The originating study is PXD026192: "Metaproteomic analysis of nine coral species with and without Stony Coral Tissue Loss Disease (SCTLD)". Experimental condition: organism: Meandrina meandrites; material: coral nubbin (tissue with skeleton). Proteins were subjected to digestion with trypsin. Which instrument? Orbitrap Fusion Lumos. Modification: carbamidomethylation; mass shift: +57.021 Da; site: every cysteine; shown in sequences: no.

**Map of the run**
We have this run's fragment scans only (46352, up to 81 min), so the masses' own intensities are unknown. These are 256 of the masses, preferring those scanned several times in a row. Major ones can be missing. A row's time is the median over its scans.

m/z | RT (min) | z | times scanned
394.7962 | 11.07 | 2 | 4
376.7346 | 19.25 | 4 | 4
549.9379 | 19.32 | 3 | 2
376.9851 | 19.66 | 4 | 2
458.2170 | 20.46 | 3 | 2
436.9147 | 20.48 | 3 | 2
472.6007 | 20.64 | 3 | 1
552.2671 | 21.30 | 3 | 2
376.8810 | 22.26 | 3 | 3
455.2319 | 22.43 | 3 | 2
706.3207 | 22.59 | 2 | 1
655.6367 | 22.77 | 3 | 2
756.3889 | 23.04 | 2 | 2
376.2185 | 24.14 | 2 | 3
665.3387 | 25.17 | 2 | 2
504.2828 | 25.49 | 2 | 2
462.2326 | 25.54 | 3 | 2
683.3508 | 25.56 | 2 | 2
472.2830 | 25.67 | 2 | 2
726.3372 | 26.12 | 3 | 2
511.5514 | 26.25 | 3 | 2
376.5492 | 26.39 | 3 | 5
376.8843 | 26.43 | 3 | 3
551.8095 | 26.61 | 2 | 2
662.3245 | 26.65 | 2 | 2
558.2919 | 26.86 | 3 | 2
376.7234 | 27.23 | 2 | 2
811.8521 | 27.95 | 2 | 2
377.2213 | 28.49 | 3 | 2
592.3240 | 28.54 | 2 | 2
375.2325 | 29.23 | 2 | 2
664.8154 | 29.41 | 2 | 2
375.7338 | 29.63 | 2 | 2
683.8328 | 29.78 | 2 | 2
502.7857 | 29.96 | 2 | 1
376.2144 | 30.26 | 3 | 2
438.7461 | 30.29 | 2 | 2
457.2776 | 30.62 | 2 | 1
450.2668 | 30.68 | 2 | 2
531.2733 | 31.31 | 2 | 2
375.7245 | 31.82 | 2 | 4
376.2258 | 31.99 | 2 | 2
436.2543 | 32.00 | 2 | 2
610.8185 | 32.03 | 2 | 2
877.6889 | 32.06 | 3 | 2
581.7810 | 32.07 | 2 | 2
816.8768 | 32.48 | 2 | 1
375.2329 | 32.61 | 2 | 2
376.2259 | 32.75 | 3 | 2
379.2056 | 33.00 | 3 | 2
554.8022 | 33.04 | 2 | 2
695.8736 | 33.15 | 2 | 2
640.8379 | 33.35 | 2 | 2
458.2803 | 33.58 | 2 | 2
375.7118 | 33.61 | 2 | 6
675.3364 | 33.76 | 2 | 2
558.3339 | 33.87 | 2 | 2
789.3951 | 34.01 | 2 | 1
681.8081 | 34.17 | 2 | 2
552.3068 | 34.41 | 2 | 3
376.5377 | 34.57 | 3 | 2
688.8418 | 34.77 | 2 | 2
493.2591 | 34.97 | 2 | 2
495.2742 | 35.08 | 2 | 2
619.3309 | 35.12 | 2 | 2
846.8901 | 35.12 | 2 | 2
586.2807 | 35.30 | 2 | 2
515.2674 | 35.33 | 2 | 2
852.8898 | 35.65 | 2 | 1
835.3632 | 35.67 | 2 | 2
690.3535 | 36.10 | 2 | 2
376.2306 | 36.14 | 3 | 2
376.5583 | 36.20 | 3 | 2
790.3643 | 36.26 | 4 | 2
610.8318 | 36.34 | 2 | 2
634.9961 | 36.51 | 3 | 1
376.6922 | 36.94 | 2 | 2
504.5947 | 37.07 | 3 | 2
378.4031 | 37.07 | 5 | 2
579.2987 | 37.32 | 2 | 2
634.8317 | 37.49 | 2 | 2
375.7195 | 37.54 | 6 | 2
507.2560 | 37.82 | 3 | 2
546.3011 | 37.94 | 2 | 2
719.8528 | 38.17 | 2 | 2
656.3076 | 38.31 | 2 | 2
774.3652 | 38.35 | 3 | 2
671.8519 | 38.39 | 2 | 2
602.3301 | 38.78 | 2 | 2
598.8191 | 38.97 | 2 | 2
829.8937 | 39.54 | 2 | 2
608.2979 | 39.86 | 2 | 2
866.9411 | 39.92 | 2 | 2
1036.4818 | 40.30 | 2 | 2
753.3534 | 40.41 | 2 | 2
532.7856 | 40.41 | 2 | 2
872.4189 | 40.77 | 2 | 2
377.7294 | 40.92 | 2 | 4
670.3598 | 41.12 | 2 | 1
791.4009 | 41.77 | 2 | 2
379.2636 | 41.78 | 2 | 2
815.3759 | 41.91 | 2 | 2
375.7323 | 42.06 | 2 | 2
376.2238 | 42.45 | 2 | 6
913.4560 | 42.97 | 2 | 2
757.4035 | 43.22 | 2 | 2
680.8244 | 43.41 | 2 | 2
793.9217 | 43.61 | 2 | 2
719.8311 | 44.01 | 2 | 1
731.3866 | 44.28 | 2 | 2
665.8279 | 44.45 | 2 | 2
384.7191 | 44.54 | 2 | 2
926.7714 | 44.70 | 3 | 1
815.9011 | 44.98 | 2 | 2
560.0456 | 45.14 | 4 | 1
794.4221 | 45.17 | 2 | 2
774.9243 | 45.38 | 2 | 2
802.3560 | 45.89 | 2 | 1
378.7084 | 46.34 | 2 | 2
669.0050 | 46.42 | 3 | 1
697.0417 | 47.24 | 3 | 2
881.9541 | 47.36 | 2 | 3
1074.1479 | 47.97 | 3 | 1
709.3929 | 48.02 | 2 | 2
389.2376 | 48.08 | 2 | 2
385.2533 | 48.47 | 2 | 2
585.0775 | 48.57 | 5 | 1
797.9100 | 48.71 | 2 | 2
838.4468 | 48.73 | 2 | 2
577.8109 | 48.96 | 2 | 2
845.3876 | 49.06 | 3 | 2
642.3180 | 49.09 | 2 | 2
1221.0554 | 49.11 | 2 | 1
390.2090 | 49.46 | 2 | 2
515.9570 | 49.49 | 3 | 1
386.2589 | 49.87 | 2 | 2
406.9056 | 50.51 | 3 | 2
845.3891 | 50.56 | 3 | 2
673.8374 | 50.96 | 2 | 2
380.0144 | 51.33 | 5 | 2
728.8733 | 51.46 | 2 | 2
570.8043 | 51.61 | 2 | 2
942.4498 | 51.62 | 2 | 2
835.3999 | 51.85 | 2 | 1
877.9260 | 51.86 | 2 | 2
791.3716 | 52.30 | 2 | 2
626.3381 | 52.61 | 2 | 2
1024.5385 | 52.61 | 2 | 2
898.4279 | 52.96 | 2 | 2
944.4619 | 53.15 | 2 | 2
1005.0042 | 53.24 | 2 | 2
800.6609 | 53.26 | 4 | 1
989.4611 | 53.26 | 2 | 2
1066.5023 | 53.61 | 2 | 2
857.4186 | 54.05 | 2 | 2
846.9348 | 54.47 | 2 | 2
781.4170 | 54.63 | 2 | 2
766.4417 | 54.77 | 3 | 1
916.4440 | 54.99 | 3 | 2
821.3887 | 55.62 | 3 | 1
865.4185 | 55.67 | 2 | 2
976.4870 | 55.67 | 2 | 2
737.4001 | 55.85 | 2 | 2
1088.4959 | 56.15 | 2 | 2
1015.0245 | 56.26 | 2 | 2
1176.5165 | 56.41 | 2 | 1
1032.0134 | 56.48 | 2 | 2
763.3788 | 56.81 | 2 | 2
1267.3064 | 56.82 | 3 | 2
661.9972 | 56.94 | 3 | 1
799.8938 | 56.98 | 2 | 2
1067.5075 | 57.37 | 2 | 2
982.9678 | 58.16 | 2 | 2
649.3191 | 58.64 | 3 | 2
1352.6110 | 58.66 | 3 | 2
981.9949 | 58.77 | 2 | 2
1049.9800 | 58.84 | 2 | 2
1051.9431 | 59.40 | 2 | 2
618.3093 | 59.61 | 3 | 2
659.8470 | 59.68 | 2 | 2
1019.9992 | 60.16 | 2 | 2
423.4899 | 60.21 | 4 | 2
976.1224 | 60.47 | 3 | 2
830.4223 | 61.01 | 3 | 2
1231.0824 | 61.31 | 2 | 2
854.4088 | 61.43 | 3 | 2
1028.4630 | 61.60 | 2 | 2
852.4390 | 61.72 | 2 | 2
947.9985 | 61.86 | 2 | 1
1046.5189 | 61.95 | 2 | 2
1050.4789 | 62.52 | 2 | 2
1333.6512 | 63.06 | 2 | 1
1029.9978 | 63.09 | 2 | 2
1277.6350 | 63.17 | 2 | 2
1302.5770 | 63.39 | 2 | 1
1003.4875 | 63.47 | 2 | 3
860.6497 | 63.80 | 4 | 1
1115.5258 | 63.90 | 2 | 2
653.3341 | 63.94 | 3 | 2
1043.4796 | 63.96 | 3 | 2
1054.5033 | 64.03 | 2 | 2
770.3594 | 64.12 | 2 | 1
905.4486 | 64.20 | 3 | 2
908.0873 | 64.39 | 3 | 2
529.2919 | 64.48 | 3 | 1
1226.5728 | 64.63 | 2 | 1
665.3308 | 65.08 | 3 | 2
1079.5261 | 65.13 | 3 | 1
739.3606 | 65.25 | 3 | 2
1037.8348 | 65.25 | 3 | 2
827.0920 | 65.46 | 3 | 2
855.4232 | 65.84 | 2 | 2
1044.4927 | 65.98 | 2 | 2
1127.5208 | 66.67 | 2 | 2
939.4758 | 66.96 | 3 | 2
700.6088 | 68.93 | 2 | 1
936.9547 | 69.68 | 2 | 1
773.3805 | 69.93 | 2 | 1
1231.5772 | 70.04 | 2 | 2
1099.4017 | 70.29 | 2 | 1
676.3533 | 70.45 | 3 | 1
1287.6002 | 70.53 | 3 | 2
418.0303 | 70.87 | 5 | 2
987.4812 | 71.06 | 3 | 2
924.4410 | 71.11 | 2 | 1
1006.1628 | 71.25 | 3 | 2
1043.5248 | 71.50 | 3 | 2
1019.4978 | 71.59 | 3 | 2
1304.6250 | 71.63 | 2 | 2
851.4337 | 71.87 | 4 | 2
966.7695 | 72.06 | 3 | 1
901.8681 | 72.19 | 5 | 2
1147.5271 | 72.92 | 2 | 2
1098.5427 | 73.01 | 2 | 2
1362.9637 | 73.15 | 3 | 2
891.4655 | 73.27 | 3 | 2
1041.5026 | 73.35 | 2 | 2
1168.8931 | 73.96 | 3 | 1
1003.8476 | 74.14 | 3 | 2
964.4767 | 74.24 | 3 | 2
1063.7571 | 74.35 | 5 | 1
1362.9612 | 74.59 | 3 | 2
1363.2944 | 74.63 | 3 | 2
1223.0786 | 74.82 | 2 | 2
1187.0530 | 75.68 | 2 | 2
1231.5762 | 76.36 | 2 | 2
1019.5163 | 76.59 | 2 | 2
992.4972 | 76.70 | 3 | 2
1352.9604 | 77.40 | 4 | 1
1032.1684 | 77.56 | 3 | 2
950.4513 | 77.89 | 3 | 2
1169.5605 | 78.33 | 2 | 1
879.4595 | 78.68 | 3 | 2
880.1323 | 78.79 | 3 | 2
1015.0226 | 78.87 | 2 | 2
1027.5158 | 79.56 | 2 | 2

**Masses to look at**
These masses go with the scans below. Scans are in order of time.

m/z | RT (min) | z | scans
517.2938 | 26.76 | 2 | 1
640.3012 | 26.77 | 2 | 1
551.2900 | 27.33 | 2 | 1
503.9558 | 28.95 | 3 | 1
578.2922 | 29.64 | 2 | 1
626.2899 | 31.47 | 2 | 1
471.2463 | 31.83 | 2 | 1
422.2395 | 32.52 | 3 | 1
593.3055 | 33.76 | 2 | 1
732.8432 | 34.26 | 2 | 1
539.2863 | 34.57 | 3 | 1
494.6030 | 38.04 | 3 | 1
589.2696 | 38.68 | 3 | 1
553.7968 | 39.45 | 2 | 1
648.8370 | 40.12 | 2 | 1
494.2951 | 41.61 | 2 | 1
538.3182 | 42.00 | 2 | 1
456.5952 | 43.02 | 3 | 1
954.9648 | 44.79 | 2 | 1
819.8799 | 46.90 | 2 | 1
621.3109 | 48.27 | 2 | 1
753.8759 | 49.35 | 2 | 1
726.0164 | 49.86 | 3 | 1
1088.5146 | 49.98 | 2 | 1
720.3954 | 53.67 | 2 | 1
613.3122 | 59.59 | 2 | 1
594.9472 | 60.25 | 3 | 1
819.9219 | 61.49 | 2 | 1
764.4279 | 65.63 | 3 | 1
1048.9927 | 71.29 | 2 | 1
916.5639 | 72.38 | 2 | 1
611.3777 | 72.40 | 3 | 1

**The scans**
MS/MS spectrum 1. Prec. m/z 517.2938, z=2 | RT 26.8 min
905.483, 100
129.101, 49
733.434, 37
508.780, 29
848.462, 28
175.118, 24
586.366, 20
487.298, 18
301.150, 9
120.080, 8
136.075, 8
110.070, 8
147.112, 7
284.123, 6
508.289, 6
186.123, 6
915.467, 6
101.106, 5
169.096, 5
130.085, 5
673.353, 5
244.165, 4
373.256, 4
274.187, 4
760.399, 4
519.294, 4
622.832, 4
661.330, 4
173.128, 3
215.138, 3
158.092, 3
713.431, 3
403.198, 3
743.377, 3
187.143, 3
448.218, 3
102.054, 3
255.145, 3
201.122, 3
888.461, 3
Peptide: KGN[Deamidated]FVNVVR
ID confidence: 99%
Fragment annotation: y8 at 905.483, y6 at 733.434, parent-17^2 at 508.780, y7 at 848.462, y1 at 175.118, y5 at 586.366, y4 at 487.298, b3 at 301.150, imm F at 120.080, b3-17 at 284.123, parent-18^2 at 508.289, b2 at 186.123, a1 at 101.106, b2-17 at 169.096, y3 at 373.256, y2 at 274.187, b7 at 760.399, b6 at 661.330, y1-17 at 158.092, b7-17 at 743.377, b4 at 448.218, y8-17 at 888.461

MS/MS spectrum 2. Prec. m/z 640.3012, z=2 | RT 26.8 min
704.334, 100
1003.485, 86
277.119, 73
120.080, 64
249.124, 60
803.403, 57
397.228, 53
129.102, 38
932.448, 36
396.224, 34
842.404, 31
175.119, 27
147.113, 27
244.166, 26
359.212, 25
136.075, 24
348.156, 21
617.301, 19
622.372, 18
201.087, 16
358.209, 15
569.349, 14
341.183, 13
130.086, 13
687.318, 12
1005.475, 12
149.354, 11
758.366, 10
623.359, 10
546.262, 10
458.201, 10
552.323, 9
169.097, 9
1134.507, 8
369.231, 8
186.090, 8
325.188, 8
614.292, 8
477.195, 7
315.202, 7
Peptide: FEAEVSANQER
ID confidence: 99%
Fragment annotation: y6 at 704.334, y9 at 1003.485, b2 at 277.119, imm F at 120.080, a2 at 249.124, y7 at 803.403, y8 at 932.448, y1 at 175.119, b3 at 348.156, y5 at 617.301, int. EA at 201.087, y4 at 546.262, b4 at 477.195

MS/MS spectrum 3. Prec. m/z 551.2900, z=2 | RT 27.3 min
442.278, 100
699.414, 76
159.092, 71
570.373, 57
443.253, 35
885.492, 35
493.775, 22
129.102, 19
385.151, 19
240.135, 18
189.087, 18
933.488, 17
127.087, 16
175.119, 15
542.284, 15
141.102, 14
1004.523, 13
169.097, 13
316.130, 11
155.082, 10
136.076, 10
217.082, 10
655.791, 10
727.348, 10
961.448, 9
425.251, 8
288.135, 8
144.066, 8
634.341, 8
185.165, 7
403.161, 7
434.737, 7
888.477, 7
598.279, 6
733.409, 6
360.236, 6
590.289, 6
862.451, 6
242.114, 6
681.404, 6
Peptide: DTWEKPGIR
ID confidence: 99%
Fragment annotation: y4 at 442.278, y6 at 699.414, imm W at 159.092, y5 at 570.373, y7^2 at 443.253, y7 at 885.492, y8^2 at 493.775, b3-18 at 385.151, a2 at 189.087, int. PG-28 at 127.087, y1 at 175.119, parent-18^2 at 542.284, int. WE at 316.130, int. PG at 155.082, b2 at 217.082, y4-17 at 425.251, int. TW at 288.135, b3 at 403.161, y7-17^2 at 434.737, y6-18 at 681.404

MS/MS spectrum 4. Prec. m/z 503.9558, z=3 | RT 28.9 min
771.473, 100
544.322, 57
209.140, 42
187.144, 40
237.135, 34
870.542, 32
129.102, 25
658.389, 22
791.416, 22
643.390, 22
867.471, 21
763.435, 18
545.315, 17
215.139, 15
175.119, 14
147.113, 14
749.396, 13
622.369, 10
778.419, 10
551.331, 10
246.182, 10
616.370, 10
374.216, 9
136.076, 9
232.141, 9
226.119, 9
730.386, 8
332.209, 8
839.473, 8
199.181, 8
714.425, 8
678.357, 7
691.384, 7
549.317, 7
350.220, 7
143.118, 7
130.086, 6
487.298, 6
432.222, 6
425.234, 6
Peptide: TRPPVASSAVGLAQR
ID confidence: 99%
Fragment annotation: y5 at 544.322, y6 at 643.390, b9 at 867.471, y1 at 175.119, b6 at 622.369, b8-18 at 778.419, b5 at 551.331, y3 at 374.216, a9 at 839.473, y7 at 714.425, b7-18 at 691.384, y4 at 487.298, b9-18^2 at 425.234
Further peaks fit a co-eluting peptide: HVILLAEGR/2 at m/z 504.30, with y2 at 232.141, b2 at 237.135, b3 at 350.220, y4 at 432.222, y6 at 658.389, y7 at 771.473, y8 at 870.542

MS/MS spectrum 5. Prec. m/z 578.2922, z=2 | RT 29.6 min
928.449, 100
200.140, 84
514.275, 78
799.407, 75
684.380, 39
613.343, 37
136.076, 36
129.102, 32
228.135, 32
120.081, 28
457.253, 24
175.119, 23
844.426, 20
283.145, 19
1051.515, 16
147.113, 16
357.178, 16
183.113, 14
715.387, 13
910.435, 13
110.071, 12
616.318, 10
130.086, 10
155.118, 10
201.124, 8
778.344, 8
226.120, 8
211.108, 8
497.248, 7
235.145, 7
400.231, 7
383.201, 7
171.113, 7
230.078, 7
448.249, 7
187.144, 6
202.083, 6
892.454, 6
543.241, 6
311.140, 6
Peptide: NLEDAVGGPQR
ID confidence: 99%
Fragment annotation: y9 at 928.449, a2 at 200.140, y5 at 514.275, y8 at 799.407, y7 at 684.380, y6 at 613.343, b2 at 228.135, y4 at 457.253, y1 at 175.119, b3 at 357.178, y9-18 at 910.435, int. PQ at 226.120, b2-17 at 211.108, y5-17 at 497.248, y3 at 400.231, y3-17 at 383.201, int. AV at 171.113, b5 at 543.241

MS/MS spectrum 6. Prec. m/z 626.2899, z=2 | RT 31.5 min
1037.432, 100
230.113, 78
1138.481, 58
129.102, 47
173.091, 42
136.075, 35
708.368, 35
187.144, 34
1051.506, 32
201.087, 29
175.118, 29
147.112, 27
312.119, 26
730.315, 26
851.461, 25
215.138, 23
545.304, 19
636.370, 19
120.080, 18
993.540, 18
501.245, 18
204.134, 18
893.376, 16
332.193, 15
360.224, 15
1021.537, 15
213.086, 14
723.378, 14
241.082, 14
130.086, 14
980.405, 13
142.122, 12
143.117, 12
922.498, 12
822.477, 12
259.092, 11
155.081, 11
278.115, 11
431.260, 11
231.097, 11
Peptide: ITGSYNDYYR
ID confidence: 99%
Fragment annotation: y8 at 1037.432, y9 at 1138.481, imm Y at 136.075, a2 at 187.144, y1 at 175.118, y5 at 730.315, b2 at 215.138, y3 at 501.245, y6 at 893.376, y7 at 980.405

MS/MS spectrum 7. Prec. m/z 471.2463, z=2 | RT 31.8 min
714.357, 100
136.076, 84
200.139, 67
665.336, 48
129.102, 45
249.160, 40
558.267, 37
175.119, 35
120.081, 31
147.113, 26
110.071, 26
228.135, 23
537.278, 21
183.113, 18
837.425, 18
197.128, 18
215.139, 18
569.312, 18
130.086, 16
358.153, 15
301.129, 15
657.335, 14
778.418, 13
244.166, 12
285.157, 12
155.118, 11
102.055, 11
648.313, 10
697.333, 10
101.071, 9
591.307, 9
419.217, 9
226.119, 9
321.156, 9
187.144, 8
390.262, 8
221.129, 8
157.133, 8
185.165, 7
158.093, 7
Peptide: NLGVGYYR
ID confidence: 98%
Fragment annotation: y6 at 714.357, imm Y at 136.076, a2 at 200.139, y4 at 558.267, y1 at 175.119, b2 at 228.135, y5 at 657.335, b3 at 285.157, y6-17 at 697.333, y2-17 at 321.156, y1-17 at 158.093

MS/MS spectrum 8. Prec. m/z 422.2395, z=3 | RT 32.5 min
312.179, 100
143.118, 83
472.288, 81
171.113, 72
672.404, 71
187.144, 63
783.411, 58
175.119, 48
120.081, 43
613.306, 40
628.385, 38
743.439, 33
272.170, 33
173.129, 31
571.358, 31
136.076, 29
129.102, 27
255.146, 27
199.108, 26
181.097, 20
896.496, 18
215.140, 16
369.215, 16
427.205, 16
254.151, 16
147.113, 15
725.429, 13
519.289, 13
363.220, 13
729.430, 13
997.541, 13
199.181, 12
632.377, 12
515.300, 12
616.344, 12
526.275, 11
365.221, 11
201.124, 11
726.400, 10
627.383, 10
Peptide: VAPTIGISVDHR
ID confidence: 99%
Fragment annotation: y2 at 312.179, a2 at 143.118, b2 at 171.113, y7 at 783.411, y1 at 175.119, y5 at 613.306, y8 at 896.496, b4 at 369.215, y3 at 427.205, y9 at 997.541, y4 at 526.275

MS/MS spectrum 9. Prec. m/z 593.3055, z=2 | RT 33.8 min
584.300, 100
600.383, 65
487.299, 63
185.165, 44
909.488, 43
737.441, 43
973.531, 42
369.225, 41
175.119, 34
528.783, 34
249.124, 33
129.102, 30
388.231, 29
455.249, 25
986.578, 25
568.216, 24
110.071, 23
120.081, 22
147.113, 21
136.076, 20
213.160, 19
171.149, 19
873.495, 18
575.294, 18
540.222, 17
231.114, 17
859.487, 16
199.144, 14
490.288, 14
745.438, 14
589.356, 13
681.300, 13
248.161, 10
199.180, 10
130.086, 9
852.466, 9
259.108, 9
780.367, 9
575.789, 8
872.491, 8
Peptide: EFGDHLVNVR
ID confidence: 99%
Fragment annotation: parent-18^2 at 584.300, y5 at 600.383, y4 at 487.299, int. LV-28 at 185.165, y8 at 909.488, y6 at 737.441, y6^2 at 369.225, y1 at 175.119, y9^2 at 528.783, a2 at 249.124, y3 at 388.231, y8^2 at 455.249, b5-18 at 568.216, imm H at 110.071, imm F at 120.081, int. LV at 213.160, b6-18 at 681.300, y7 at 852.466, b2-18 at 259.108, b7-18 at 780.367

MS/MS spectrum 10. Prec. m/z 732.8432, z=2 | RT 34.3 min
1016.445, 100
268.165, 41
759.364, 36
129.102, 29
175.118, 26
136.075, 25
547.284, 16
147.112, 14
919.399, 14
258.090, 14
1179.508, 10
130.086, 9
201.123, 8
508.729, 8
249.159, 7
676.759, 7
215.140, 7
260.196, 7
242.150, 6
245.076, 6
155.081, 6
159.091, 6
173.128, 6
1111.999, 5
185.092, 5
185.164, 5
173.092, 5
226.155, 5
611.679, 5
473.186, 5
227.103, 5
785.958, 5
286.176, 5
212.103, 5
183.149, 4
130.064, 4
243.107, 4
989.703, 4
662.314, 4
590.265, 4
Peptide: ATLYPCPDTAAER
ID confidence: 99%
Fragment annotation: y9 at 1016.445, b3-18 at 268.165, y7 at 759.364, y1 at 175.118, imm Y at 136.075, y5 at 547.284, y8 at 919.399, int. PC at 258.090, y10 at 1179.508, y9^2 at 508.729, int. TL at 215.140, b2-18 at 155.081, b2 at 173.092, b3 at 286.176, y6 at 662.314, y10^2 at 590.265

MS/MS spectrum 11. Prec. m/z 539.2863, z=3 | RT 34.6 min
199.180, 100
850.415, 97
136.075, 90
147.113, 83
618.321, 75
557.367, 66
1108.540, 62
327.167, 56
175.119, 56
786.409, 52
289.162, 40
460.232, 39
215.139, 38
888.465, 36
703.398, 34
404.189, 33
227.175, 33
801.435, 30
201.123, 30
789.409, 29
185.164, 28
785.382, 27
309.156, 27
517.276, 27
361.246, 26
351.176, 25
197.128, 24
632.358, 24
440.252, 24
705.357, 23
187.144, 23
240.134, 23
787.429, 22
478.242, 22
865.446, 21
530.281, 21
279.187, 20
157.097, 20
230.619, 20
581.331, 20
Peptide: EKVELESDEPVTIK
ID confidence: 90%
Fragment annotation: y1 at 147.113, y5 at 557.367, y8 at 888.465, y7 at 801.435, y3 at 361.246, b2-18 at 240.134, y5^2 at 279.187, b5-18 at 581.331

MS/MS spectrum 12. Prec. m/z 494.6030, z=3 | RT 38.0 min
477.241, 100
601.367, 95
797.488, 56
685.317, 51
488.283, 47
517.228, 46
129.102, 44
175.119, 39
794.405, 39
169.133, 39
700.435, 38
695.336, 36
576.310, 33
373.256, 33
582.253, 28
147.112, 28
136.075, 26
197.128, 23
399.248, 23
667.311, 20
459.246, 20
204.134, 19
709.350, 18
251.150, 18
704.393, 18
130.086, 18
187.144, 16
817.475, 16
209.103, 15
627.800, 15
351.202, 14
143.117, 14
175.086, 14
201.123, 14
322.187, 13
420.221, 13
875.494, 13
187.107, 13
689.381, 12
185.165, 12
Peptide: DKTDGPAPVIDVVR
ID confidence: 99%
Fragment annotation: y5 at 601.367, y7 at 797.488, b7 at 685.317, y4 at 488.283, b5 at 517.228, y1 at 175.119, y6 at 700.435, y3 at 373.256, y7^2 at 399.248, b7-18 at 667.311
Further peaks fit a co-eluting peptide: TDVHEIVLVGGSTR/3 at m/z 494.94, with y4 at 420.221, y5 at 477.241, y6 at 576.310, b5 at 582.253, b6 at 695.336, b7 at 794.405

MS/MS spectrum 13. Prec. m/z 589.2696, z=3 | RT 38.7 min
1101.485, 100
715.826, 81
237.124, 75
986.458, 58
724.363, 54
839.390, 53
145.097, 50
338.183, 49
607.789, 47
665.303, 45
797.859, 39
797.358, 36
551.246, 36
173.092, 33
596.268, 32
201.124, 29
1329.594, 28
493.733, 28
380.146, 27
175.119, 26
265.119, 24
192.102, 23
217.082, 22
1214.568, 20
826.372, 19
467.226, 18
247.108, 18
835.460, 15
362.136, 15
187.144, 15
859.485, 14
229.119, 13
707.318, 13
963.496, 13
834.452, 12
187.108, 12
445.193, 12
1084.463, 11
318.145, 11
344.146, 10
Peptide: ATYTDIDFDKEEYR
ID confidence: 99%
Fragment annotation: y8 at 1101.485, y11^2 at 715.826, int. TY-28 at 237.124, y7 at 986.458, y5 at 724.363, y6 at 839.390, a2 at 145.097, y2 at 338.183, y9^2 at 607.789, y12^2 isotope at 797.859, y12^2 at 797.358, y8^2 at 551.246, b2 at 173.092, y4 at 596.268, int. DI-28 at 201.124, y10 at 1329.594, y7^2 at 493.733, int. YTD at 380.146, y1 at 175.119, int. TY at 265.119, int. TD at 217.082, y9 at 1214.568, y3 at 467.226, int. TY-18 at 247.108, int. YTD-18 at 362.136, int. DI at 229.119, y11-17^2 at 707.318, int. TDID at 445.193, y8-17 at 1084.463, b3-18 at 318.145, int. DID at 344.146

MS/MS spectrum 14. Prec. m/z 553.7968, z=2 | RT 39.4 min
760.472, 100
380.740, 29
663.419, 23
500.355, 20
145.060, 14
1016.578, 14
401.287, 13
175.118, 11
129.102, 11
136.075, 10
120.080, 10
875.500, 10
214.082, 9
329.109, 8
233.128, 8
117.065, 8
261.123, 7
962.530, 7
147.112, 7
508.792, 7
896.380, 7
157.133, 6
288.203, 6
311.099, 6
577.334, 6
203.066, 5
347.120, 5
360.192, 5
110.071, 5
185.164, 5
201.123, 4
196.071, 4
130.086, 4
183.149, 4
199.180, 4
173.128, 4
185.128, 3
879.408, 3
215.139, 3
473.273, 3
Peptide: GSSDPYVILR
ID confidence: 99%
Fragment annotation: y6 at 760.472, y6^2 at 380.740, y5 at 663.419, y4 at 500.355, b2 at 145.060, y3 at 401.287, y1 at 175.118, imm Y at 136.075, y7 at 875.500, b3-18 at 214.082, b4-18 at 329.109, int. PY-28 at 233.128, a2 at 117.065, int. PY at 261.123, y8 at 962.530, y2 at 288.203, int. SD at 203.066, b4 at 347.120, int. PYV at 360.192, int. PYVI at 473.273

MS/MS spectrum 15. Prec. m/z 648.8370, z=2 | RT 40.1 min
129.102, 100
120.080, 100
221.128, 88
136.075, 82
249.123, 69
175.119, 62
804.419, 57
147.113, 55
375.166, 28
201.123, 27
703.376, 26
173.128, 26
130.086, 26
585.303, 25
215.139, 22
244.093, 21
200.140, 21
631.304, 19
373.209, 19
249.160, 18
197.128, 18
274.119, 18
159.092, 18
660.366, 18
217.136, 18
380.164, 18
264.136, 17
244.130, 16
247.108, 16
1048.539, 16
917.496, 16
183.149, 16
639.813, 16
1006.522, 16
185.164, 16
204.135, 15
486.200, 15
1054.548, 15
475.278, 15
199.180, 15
Peptide: TFMITGANSGIGK
ID confidence: 99%
Fragment annotation: y1-18 at 129.102, imm F at 120.080, a2 at 221.128, b2 at 249.123, y9 at 804.419, y1 at 147.113, y8 at 703.376, y1-17 at 130.086, b3 at 380.164, y11 at 1048.539, y10 at 917.496, y2 at 204.135

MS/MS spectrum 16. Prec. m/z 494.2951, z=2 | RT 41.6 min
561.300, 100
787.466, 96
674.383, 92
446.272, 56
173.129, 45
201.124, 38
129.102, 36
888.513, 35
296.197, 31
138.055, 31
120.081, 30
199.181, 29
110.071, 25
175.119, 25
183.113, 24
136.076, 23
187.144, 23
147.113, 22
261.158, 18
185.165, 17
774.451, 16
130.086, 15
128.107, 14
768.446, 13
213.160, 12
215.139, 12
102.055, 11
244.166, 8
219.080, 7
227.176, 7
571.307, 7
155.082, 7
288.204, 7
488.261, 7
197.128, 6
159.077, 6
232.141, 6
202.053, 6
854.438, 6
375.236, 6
Peptide: VTLIDASLR
ID confidence: 99%
Fragment annotation: y5 at 561.300, y7 at 787.466, y6 at 674.383, y4 at 446.272, a2 at 173.129, b2 at 201.124, y8 at 888.513, b3-18 at 296.197, int. LI-28 at 199.181, y1 at 175.119, b2-18 at 183.113, int. TL-28 at 187.144, int. TL at 215.139, int. LI at 227.176, y2 at 288.204, int. TL-18 at 197.128, int. AS at 159.077, y3 at 375.236

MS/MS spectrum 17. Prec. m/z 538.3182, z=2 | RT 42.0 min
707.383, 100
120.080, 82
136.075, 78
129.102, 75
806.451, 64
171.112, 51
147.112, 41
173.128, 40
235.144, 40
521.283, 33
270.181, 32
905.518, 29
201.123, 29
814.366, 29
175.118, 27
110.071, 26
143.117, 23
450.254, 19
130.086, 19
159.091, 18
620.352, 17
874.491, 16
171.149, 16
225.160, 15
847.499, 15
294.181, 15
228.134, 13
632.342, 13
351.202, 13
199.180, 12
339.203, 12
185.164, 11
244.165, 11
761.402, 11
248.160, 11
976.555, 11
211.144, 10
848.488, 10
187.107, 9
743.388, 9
Peptide: VAVVSVAGAFR
ID confidence: 99%
Fragment annotation: y7 at 707.383, imm F at 120.080, y8 at 806.451, b2 at 171.112, y5 at 521.283, b3 at 270.181, y9 at 905.518, y1 at 175.118, a2 at 143.117, y6 at 620.352, int. VAG at 228.134, y10 at 976.555, int. VS at 187.107

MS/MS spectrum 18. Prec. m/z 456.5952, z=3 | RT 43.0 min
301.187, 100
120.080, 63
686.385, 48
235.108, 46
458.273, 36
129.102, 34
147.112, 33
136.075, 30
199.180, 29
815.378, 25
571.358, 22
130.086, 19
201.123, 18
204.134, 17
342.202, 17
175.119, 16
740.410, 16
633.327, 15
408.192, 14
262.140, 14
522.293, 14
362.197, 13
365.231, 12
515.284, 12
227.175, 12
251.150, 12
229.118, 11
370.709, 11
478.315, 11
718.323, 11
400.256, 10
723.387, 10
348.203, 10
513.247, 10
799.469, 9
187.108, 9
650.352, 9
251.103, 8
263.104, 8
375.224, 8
Peptide: KVHLFDIDVPGK
ID confidence: 99%
Fragment annotation: y3 at 301.187, imm F at 120.080, int. FD-28 at 235.108, y1-18 at 129.102, y1 at 147.112, y1-17 at 130.086, int. DI-28 at 201.123, y2 at 204.134, b6 at 740.410, b6-17^2 at 362.197, b3 at 365.231, y5 at 515.284, int. HL at 251.150, int. DI at 229.118, b6^2 at 370.709, b4 at 478.315, y4 at 400.256, b6-17 at 723.387, b3-17 at 348.203, int. HLFD at 513.247, y2-17 at 187.108, int. FD at 263.104

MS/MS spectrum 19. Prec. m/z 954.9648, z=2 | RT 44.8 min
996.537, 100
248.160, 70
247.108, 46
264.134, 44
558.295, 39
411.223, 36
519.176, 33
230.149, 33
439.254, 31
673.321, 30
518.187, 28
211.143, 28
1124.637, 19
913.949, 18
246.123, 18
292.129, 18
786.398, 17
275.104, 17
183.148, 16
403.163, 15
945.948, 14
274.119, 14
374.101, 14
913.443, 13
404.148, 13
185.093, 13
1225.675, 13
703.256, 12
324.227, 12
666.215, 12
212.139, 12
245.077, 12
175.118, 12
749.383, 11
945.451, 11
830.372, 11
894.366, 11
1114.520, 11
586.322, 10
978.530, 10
Peptide: QYEEMTKPLIDFYTK selected as M+3
ID confidence: 85%
Next best: Q[Deamidated]YEEMTKPLIDFYTK selected as M+2 (confidence 5%)
The 1 Da shift has two readings: isotope or deamidation.
Fragment annotation, assuming the first: y8 at 996.537, y2 at 248.160, a2 at 264.134, y4 at 558.295, y3 at 411.223, y2-18 at 230.149, int. PLID at 439.254, y5 at 673.321, int. PL at 211.143, y9 at 1124.637, b2 at 292.129, y6 at 786.398, b2-17 at 275.104, int. PL-28 at 183.148, b3-18 at 403.163, b2-18 at 274.119, b3-17 at 404.148, y10 at 1225.675, int. PLI at 324.227, int. PLIDFY at 749.383, int. PLIDF at 586.322, y8-18 at 978.530

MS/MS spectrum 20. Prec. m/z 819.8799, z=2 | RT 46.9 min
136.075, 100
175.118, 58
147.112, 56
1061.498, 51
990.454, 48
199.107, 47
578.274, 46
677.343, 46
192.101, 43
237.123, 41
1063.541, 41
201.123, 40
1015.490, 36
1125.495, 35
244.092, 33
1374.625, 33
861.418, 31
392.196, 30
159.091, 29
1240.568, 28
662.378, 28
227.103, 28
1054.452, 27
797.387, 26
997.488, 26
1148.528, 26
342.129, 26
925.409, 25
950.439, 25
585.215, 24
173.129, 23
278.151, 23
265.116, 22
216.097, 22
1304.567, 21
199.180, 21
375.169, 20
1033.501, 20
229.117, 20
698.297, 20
Peptide: YTPEDNEIVWNMK
ID confidence: 99%
Fragment annotation: imm Y at 136.075, y1 at 147.112, int. TP at 199.107, y4 at 578.274, y5 at 677.343, a2 at 237.123, y8-18 at 1015.490, int. NE at 244.092, y11 at 1374.625, y3 at 392.196, imm W at 159.091, int. PE at 227.103, y9 at 1148.528, int. PED at 342.129, int. PEDNE at 585.215, y2 at 278.151, b2 at 265.116, int. NE-28 at 216.097, y3-17 at 375.169, y8 at 1033.501, int. PEDNEI at 698.297

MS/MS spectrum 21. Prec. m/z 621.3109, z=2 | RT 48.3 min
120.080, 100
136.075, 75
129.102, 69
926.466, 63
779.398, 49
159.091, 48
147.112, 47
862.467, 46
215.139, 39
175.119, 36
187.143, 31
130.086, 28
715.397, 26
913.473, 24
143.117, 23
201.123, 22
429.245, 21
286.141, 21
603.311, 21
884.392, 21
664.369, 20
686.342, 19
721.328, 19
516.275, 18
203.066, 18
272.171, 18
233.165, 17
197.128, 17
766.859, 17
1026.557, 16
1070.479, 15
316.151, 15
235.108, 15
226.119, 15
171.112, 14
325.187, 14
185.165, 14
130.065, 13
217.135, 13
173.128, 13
Peptide: SDIFDAM[Oxidation]SLVK
ID confidence: 99%
Fragment annotation: imm F at 120.080, y1-18 at 129.102, y8 at 926.466, y7 at 779.398, y1 at 147.112, y8-64 at 862.467, y1-17 at 130.086, y7-64 at 715.397, y6 at 664.369, b2 at 203.066, b3 at 316.151

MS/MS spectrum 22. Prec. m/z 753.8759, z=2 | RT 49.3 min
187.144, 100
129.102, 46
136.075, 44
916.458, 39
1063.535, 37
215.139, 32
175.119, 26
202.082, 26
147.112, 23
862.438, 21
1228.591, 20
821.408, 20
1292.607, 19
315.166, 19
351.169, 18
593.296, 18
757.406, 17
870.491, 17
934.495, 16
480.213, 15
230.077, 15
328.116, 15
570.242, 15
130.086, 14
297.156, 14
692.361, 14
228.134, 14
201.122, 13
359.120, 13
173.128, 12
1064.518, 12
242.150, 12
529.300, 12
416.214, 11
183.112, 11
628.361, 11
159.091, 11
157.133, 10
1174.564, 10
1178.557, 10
Peptide: NSLQFPDDIEISK selected as M+1
ID confidence: 80%
Next best: NSLQ[Deamidated]FPDDIEISK (confidence 5%)
The 1 Da shift has two readings: isotope or deamidation.
Fragment annotation, assuming the first: y1-18 at 129.102, y8 at 916.458, y9 at 1063.535, b2 at 202.082, y1 at 147.112, b3 at 315.166, int. PDD at 328.116, int. PDDIE at 570.242, y1-17 at 130.086, b3-18 at 297.156, y10-17 at 1174.564

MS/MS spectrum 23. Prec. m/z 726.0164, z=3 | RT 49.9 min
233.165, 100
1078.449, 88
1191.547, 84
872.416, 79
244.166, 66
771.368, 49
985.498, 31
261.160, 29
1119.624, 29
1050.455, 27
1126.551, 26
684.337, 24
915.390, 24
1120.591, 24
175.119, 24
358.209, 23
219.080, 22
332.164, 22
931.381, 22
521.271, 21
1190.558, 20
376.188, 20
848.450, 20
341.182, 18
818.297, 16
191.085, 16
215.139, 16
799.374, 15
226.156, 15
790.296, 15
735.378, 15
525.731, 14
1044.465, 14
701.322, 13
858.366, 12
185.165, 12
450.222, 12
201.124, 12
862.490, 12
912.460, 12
Peptide: FLDDTHEGYIITSYYNPK
ID confidence: 99%
Fragment annotation: a2 at 233.165, b9 at 1078.449, y7 at 872.416, y2 at 244.166, y6 at 771.368, y8 at 985.498, b2 at 261.160, a9 at 1050.455, y5 at 684.337, b8 at 915.390, y3 at 358.209, y4 at 521.271, b3 at 376.188, y3-17 at 341.182, int. IT at 215.139, y2-18 at 226.156, b7 at 858.366

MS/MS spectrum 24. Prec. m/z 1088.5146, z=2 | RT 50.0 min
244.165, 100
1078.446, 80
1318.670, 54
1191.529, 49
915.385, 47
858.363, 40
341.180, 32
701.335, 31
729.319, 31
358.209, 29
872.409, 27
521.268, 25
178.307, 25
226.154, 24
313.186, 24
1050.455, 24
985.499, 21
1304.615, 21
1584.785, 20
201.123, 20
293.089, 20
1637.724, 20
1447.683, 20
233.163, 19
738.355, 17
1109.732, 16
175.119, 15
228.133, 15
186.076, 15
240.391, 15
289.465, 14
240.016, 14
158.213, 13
Same neutral mass as scan 23, in a different charge state and at about the same time. Recurring here: that scan's b7, b8, b9, y2, y3, y4, y7 and y8.
Peptide: FLDDTHEGYIITSYYNPK
ID confidence: 99%
Fragment annotation: y2 at 244.165, b9 at 1078.446, y11 at 1318.670, b10 at 1191.529, b8 at 915.385, b7 at 858.363, y3-17 at 341.180, b6 at 729.319, y3 at 358.209, y7 at 872.409, y4 at 521.268, y2-18 at 226.154, a9 at 1050.455, y8 at 985.499, b11 at 1304.615, a2 at 233.163

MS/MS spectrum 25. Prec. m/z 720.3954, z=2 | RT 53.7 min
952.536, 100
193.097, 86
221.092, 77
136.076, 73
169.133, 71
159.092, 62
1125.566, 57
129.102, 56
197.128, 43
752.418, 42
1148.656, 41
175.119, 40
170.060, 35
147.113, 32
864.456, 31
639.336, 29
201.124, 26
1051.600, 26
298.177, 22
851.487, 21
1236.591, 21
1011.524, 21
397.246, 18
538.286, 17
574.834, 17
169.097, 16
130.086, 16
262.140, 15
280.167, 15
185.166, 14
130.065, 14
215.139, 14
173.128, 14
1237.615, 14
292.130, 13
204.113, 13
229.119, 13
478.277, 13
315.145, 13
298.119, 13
Peptide: GYAPVTVITYLDK
ID confidence: 99%
Fragment annotation: y8 at 952.536, a2 at 193.097, b2 at 221.092, imm Y at 136.076, int. PV-28 at 169.133, y1-18 at 129.102, int. PV at 197.128, y6 at 752.418, y10 at 1148.656, y1 at 147.113, y5 at 639.336, int. VT at 201.124, y9 at 1051.600, int. PVT at 298.177, y7 at 851.487, int. PVTV at 397.246, y4 at 538.286, y10^2 at 574.834, int. AP at 169.097, y1-17 at 130.086, y2 at 262.140, int. PVT-18 at 280.167, int. IT at 215.139, int. VT-28 at 173.128, b3 at 292.130, int. LD at 229.119

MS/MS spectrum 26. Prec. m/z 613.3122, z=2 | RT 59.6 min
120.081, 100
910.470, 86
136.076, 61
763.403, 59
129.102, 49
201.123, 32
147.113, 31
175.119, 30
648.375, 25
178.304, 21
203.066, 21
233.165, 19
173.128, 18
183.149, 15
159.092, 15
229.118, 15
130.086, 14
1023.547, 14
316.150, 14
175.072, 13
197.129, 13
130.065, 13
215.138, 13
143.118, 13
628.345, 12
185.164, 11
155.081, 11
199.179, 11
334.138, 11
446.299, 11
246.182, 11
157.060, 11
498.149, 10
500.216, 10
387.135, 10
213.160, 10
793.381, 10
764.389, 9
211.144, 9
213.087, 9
Against scan 21, the neutral mass is about 16.00 Da lighter. Recurring here: scan 21's b2, b3 and y1. Moved by the same mass: scan 21's y6 to 648.375, y7 to 763.403, y8 to 910.470.
Peptide: SDIFDAMSLVK
ID confidence: 99%
Fragment annotation: imm F at 120.081, y8 at 910.470, y7 at 763.403, y1-18 at 129.102, int. SL at 201.123, y1 at 147.113, y6 at 648.375, b2 at 203.066, int. SL-28 at 173.128, int. DI at 229.118, y1-17 at 130.086, y9 at 1023.547, b3 at 316.150, a2 at 175.072, int. LV-28 at 185.164, int. FDA at 334.138, y4 at 446.299, y2 at 246.182, int. LV at 213.160

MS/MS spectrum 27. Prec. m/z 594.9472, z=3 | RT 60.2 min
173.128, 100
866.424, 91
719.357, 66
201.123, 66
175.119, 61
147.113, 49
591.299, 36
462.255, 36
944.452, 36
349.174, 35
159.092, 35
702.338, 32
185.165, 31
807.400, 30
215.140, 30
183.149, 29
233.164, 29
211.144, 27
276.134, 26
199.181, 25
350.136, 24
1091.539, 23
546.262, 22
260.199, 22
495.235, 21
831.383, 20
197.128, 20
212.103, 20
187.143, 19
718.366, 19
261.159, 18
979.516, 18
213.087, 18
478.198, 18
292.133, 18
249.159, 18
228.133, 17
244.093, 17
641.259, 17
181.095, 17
Peptide: YQDAYYIFQELSDK
ID confidence: 99%
Fragment annotation: y7 at 866.424, y6 at 719.357, y1 at 147.113, y5 at 591.299, y4 at 462.255, y3 at 349.174, y6-17 at 702.338, int. DAY at 350.136, y8 at 979.516, b4 at 478.198, b2 at 292.133, b5 at 641.259

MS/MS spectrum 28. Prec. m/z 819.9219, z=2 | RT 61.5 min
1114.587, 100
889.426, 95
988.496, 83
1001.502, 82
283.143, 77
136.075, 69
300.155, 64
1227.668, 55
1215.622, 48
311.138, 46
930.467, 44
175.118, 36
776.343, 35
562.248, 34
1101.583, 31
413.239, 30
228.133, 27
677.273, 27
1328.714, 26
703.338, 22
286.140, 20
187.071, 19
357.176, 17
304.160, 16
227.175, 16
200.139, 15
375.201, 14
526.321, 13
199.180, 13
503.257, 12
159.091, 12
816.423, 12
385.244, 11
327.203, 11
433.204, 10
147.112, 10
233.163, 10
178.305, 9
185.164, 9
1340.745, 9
Peptide: YFLNLVLVDEEER
ID confidence: 99%
Fragment annotation: y7 at 889.426, y8 at 988.496, a2 at 283.143, imm Y at 136.075, y10 at 1215.622, b2 at 311.138, y1 at 175.118, y6 at 776.343, y4 at 562.248, y9 at 1101.583, int. LN at 228.133, y5 at 677.273, y11 at 1328.714, y2 at 304.160, int. LN-28 at 200.139, int. FLN at 375.201, int. NLV at 327.203, y3 at 433.204

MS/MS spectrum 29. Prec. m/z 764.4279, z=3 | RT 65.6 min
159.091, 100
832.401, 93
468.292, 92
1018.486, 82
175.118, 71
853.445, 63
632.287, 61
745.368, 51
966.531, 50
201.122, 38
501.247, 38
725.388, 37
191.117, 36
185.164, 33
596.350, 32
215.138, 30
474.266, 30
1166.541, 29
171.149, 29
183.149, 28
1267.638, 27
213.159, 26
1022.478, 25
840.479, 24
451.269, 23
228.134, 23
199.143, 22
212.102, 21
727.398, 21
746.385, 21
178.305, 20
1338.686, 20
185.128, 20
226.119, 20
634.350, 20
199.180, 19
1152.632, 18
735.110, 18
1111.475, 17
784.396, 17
Peptide: VVEATLNILADSVLQEQPPVR
ID confidence: 99%
Fragment annotation: y4 at 468.292, y1 at 175.118, y7 at 853.445, y8 at 966.531, y6 at 725.388, y5 at 596.350, a2 at 171.149, b8 at 840.479, y4-17 at 451.269, b2 at 199.143, b7 at 727.398, y12 at 1338.686, y10 at 1152.632

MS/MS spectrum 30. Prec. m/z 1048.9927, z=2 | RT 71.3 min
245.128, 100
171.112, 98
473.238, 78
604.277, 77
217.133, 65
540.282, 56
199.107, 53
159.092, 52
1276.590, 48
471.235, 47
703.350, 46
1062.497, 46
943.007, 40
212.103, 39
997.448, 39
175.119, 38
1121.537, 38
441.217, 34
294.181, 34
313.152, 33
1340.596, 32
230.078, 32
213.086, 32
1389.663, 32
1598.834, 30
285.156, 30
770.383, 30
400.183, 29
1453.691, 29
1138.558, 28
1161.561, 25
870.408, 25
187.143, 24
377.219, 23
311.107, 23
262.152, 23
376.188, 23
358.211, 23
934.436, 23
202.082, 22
Peptide: AVNDPFIDLDYMVYM[Oxidation]FK
ID confidence: 99%
Fragment annotation: b2 at 171.112, int. DPFI at 473.238, y4 at 604.277, y4-64 at 540.282, y10-64 at 1276.590, y5 at 703.350, y7 at 997.448, y3 at 441.217, y2 at 294.181, y10 at 1340.596, b3 at 285.156, b4 at 400.183, y11 at 1453.691, y9-64 at 1161.561, y3-64 at 377.219, int. FID at 376.188, int. PFI at 358.211

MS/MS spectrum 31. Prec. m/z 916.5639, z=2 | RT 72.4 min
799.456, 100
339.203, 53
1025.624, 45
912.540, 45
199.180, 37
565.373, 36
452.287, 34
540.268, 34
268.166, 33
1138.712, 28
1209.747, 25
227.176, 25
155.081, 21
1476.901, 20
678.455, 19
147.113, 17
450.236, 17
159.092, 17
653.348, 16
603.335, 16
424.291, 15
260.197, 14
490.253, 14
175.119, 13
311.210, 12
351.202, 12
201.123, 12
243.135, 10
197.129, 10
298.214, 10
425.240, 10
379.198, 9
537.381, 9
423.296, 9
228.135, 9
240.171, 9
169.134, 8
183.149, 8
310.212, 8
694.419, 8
Peptide: ILEPGLAILLPVIDDIK
ID confidence: 99%
Fragment annotation: y7 at 799.456, int. PGLA at 339.203, y9 at 1025.624, y8 at 912.540, a2 at 199.180, int. PGLAIL at 565.373, int. PGLAI at 452.287, int. PVIDD at 540.268, int. PGL at 268.166, y10 at 1138.712, y11 at 1209.747, b2 at 227.176, int. PG at 155.081, y14 at 1476.901, y1 at 147.113, int. PVIDDI at 653.348, y5 at 603.335, y2 at 260.197, y4 at 490.253, int. LE at 243.135, int. PV at 197.129, int. LAI at 298.214, int. PVID at 425.240, int. LLPV at 423.296, int. PV-28 at 169.134, int. LPV at 310.212, b7 at 694.419

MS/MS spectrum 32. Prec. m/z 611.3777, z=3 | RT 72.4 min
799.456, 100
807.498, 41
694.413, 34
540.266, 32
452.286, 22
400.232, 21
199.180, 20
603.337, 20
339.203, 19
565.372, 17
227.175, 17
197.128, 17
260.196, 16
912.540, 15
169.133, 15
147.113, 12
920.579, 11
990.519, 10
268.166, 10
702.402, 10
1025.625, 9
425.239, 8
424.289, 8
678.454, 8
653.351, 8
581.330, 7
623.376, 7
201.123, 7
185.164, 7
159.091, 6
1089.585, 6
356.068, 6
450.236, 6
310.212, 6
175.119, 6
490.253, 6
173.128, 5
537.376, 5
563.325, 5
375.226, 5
The same neutral mass as scan 31, in a different charge state and at about the same time. Shared peaks include that scan's b7, y1, y2, y4, y5, y7, y8 and y9.
Peptide: ILEPGLAILLPVIDDIK
ID confidence: 99%
Fragment annotation: y7 at 799.456, b8 at 807.498, b7 at 694.413, int. PVIDD at 540.266, int. PGLAI at 452.286, y7^2 at 400.232, a2 at 199.180, y5 at 603.337, int. PGLA at 339.203, int. PGLAIL at 565.372, b2 at 227.175, int. PV at 197.128, y2 at 260.196, y8 at 912.540, int. PV-28 at 169.133, y1 at 147.113, b9 at 920.579, int. PGL at 268.166, y6 at 702.402, y9 at 1025.625, int. PVID at 425.239, int. PVIDDI at 653.351, b6 at 623.376, int. LPV at 310.212, y4 at 490.253, y3 at 375.226

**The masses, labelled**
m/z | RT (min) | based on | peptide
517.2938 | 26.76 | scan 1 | KGN[Deamidated]FVNVVR
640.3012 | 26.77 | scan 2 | FEAEVSANQER
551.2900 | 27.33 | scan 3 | DTWEKPGIR
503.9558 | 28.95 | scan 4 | TRPPVASSAVGLAQR
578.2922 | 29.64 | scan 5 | NLEDAVGGPQR
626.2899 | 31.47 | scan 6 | ITGSYNDYYR
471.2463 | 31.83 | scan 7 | NLGVGYYR
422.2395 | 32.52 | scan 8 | VAPTIGISVDHR
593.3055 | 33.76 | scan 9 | EFGDHLVNVR
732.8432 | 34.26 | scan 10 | ATLYPCPDTAAER
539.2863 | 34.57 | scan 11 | EKVELESDEPVTIK
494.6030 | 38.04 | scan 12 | DKTDGPAPVIDVVR
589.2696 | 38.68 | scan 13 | ATYTDIDFDKEEYR
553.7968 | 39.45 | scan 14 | GSSDPYVILR
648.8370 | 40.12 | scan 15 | TFMITGANSGIGK
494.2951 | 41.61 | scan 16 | VTLIDASLR
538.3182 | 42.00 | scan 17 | VAVVSVAGAFR
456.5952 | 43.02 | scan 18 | KVHLFDIDVPGK
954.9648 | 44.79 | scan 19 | QYEEMTKPLIDFYTK selected as M+3
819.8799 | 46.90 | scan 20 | YTPEDNEIVWNMK
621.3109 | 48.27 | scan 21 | SDIFDAM[Oxidation]SLVK
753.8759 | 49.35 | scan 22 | NSLQFPDDIEISK selected as M+1 (uncertain)
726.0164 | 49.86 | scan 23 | FLDDTHEGYIITSYYNPK
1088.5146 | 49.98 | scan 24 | FLDDTHEGYIITSYYNPK
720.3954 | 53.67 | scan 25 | GYAPVTVITYLDK
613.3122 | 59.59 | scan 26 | SDIFDAMSLVK
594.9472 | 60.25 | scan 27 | YQDAYYIFQELSDK
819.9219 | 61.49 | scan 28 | YFLNLVLVDEEER
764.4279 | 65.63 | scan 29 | VVEATLNILADSVLQEQPPVR
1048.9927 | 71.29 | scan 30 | AVNDPFIDLDYMVYM[Oxidation]FK
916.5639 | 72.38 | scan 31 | ILEPGLAILLPVIDDIK
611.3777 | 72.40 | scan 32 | ILEPGLAILLPVIDDIK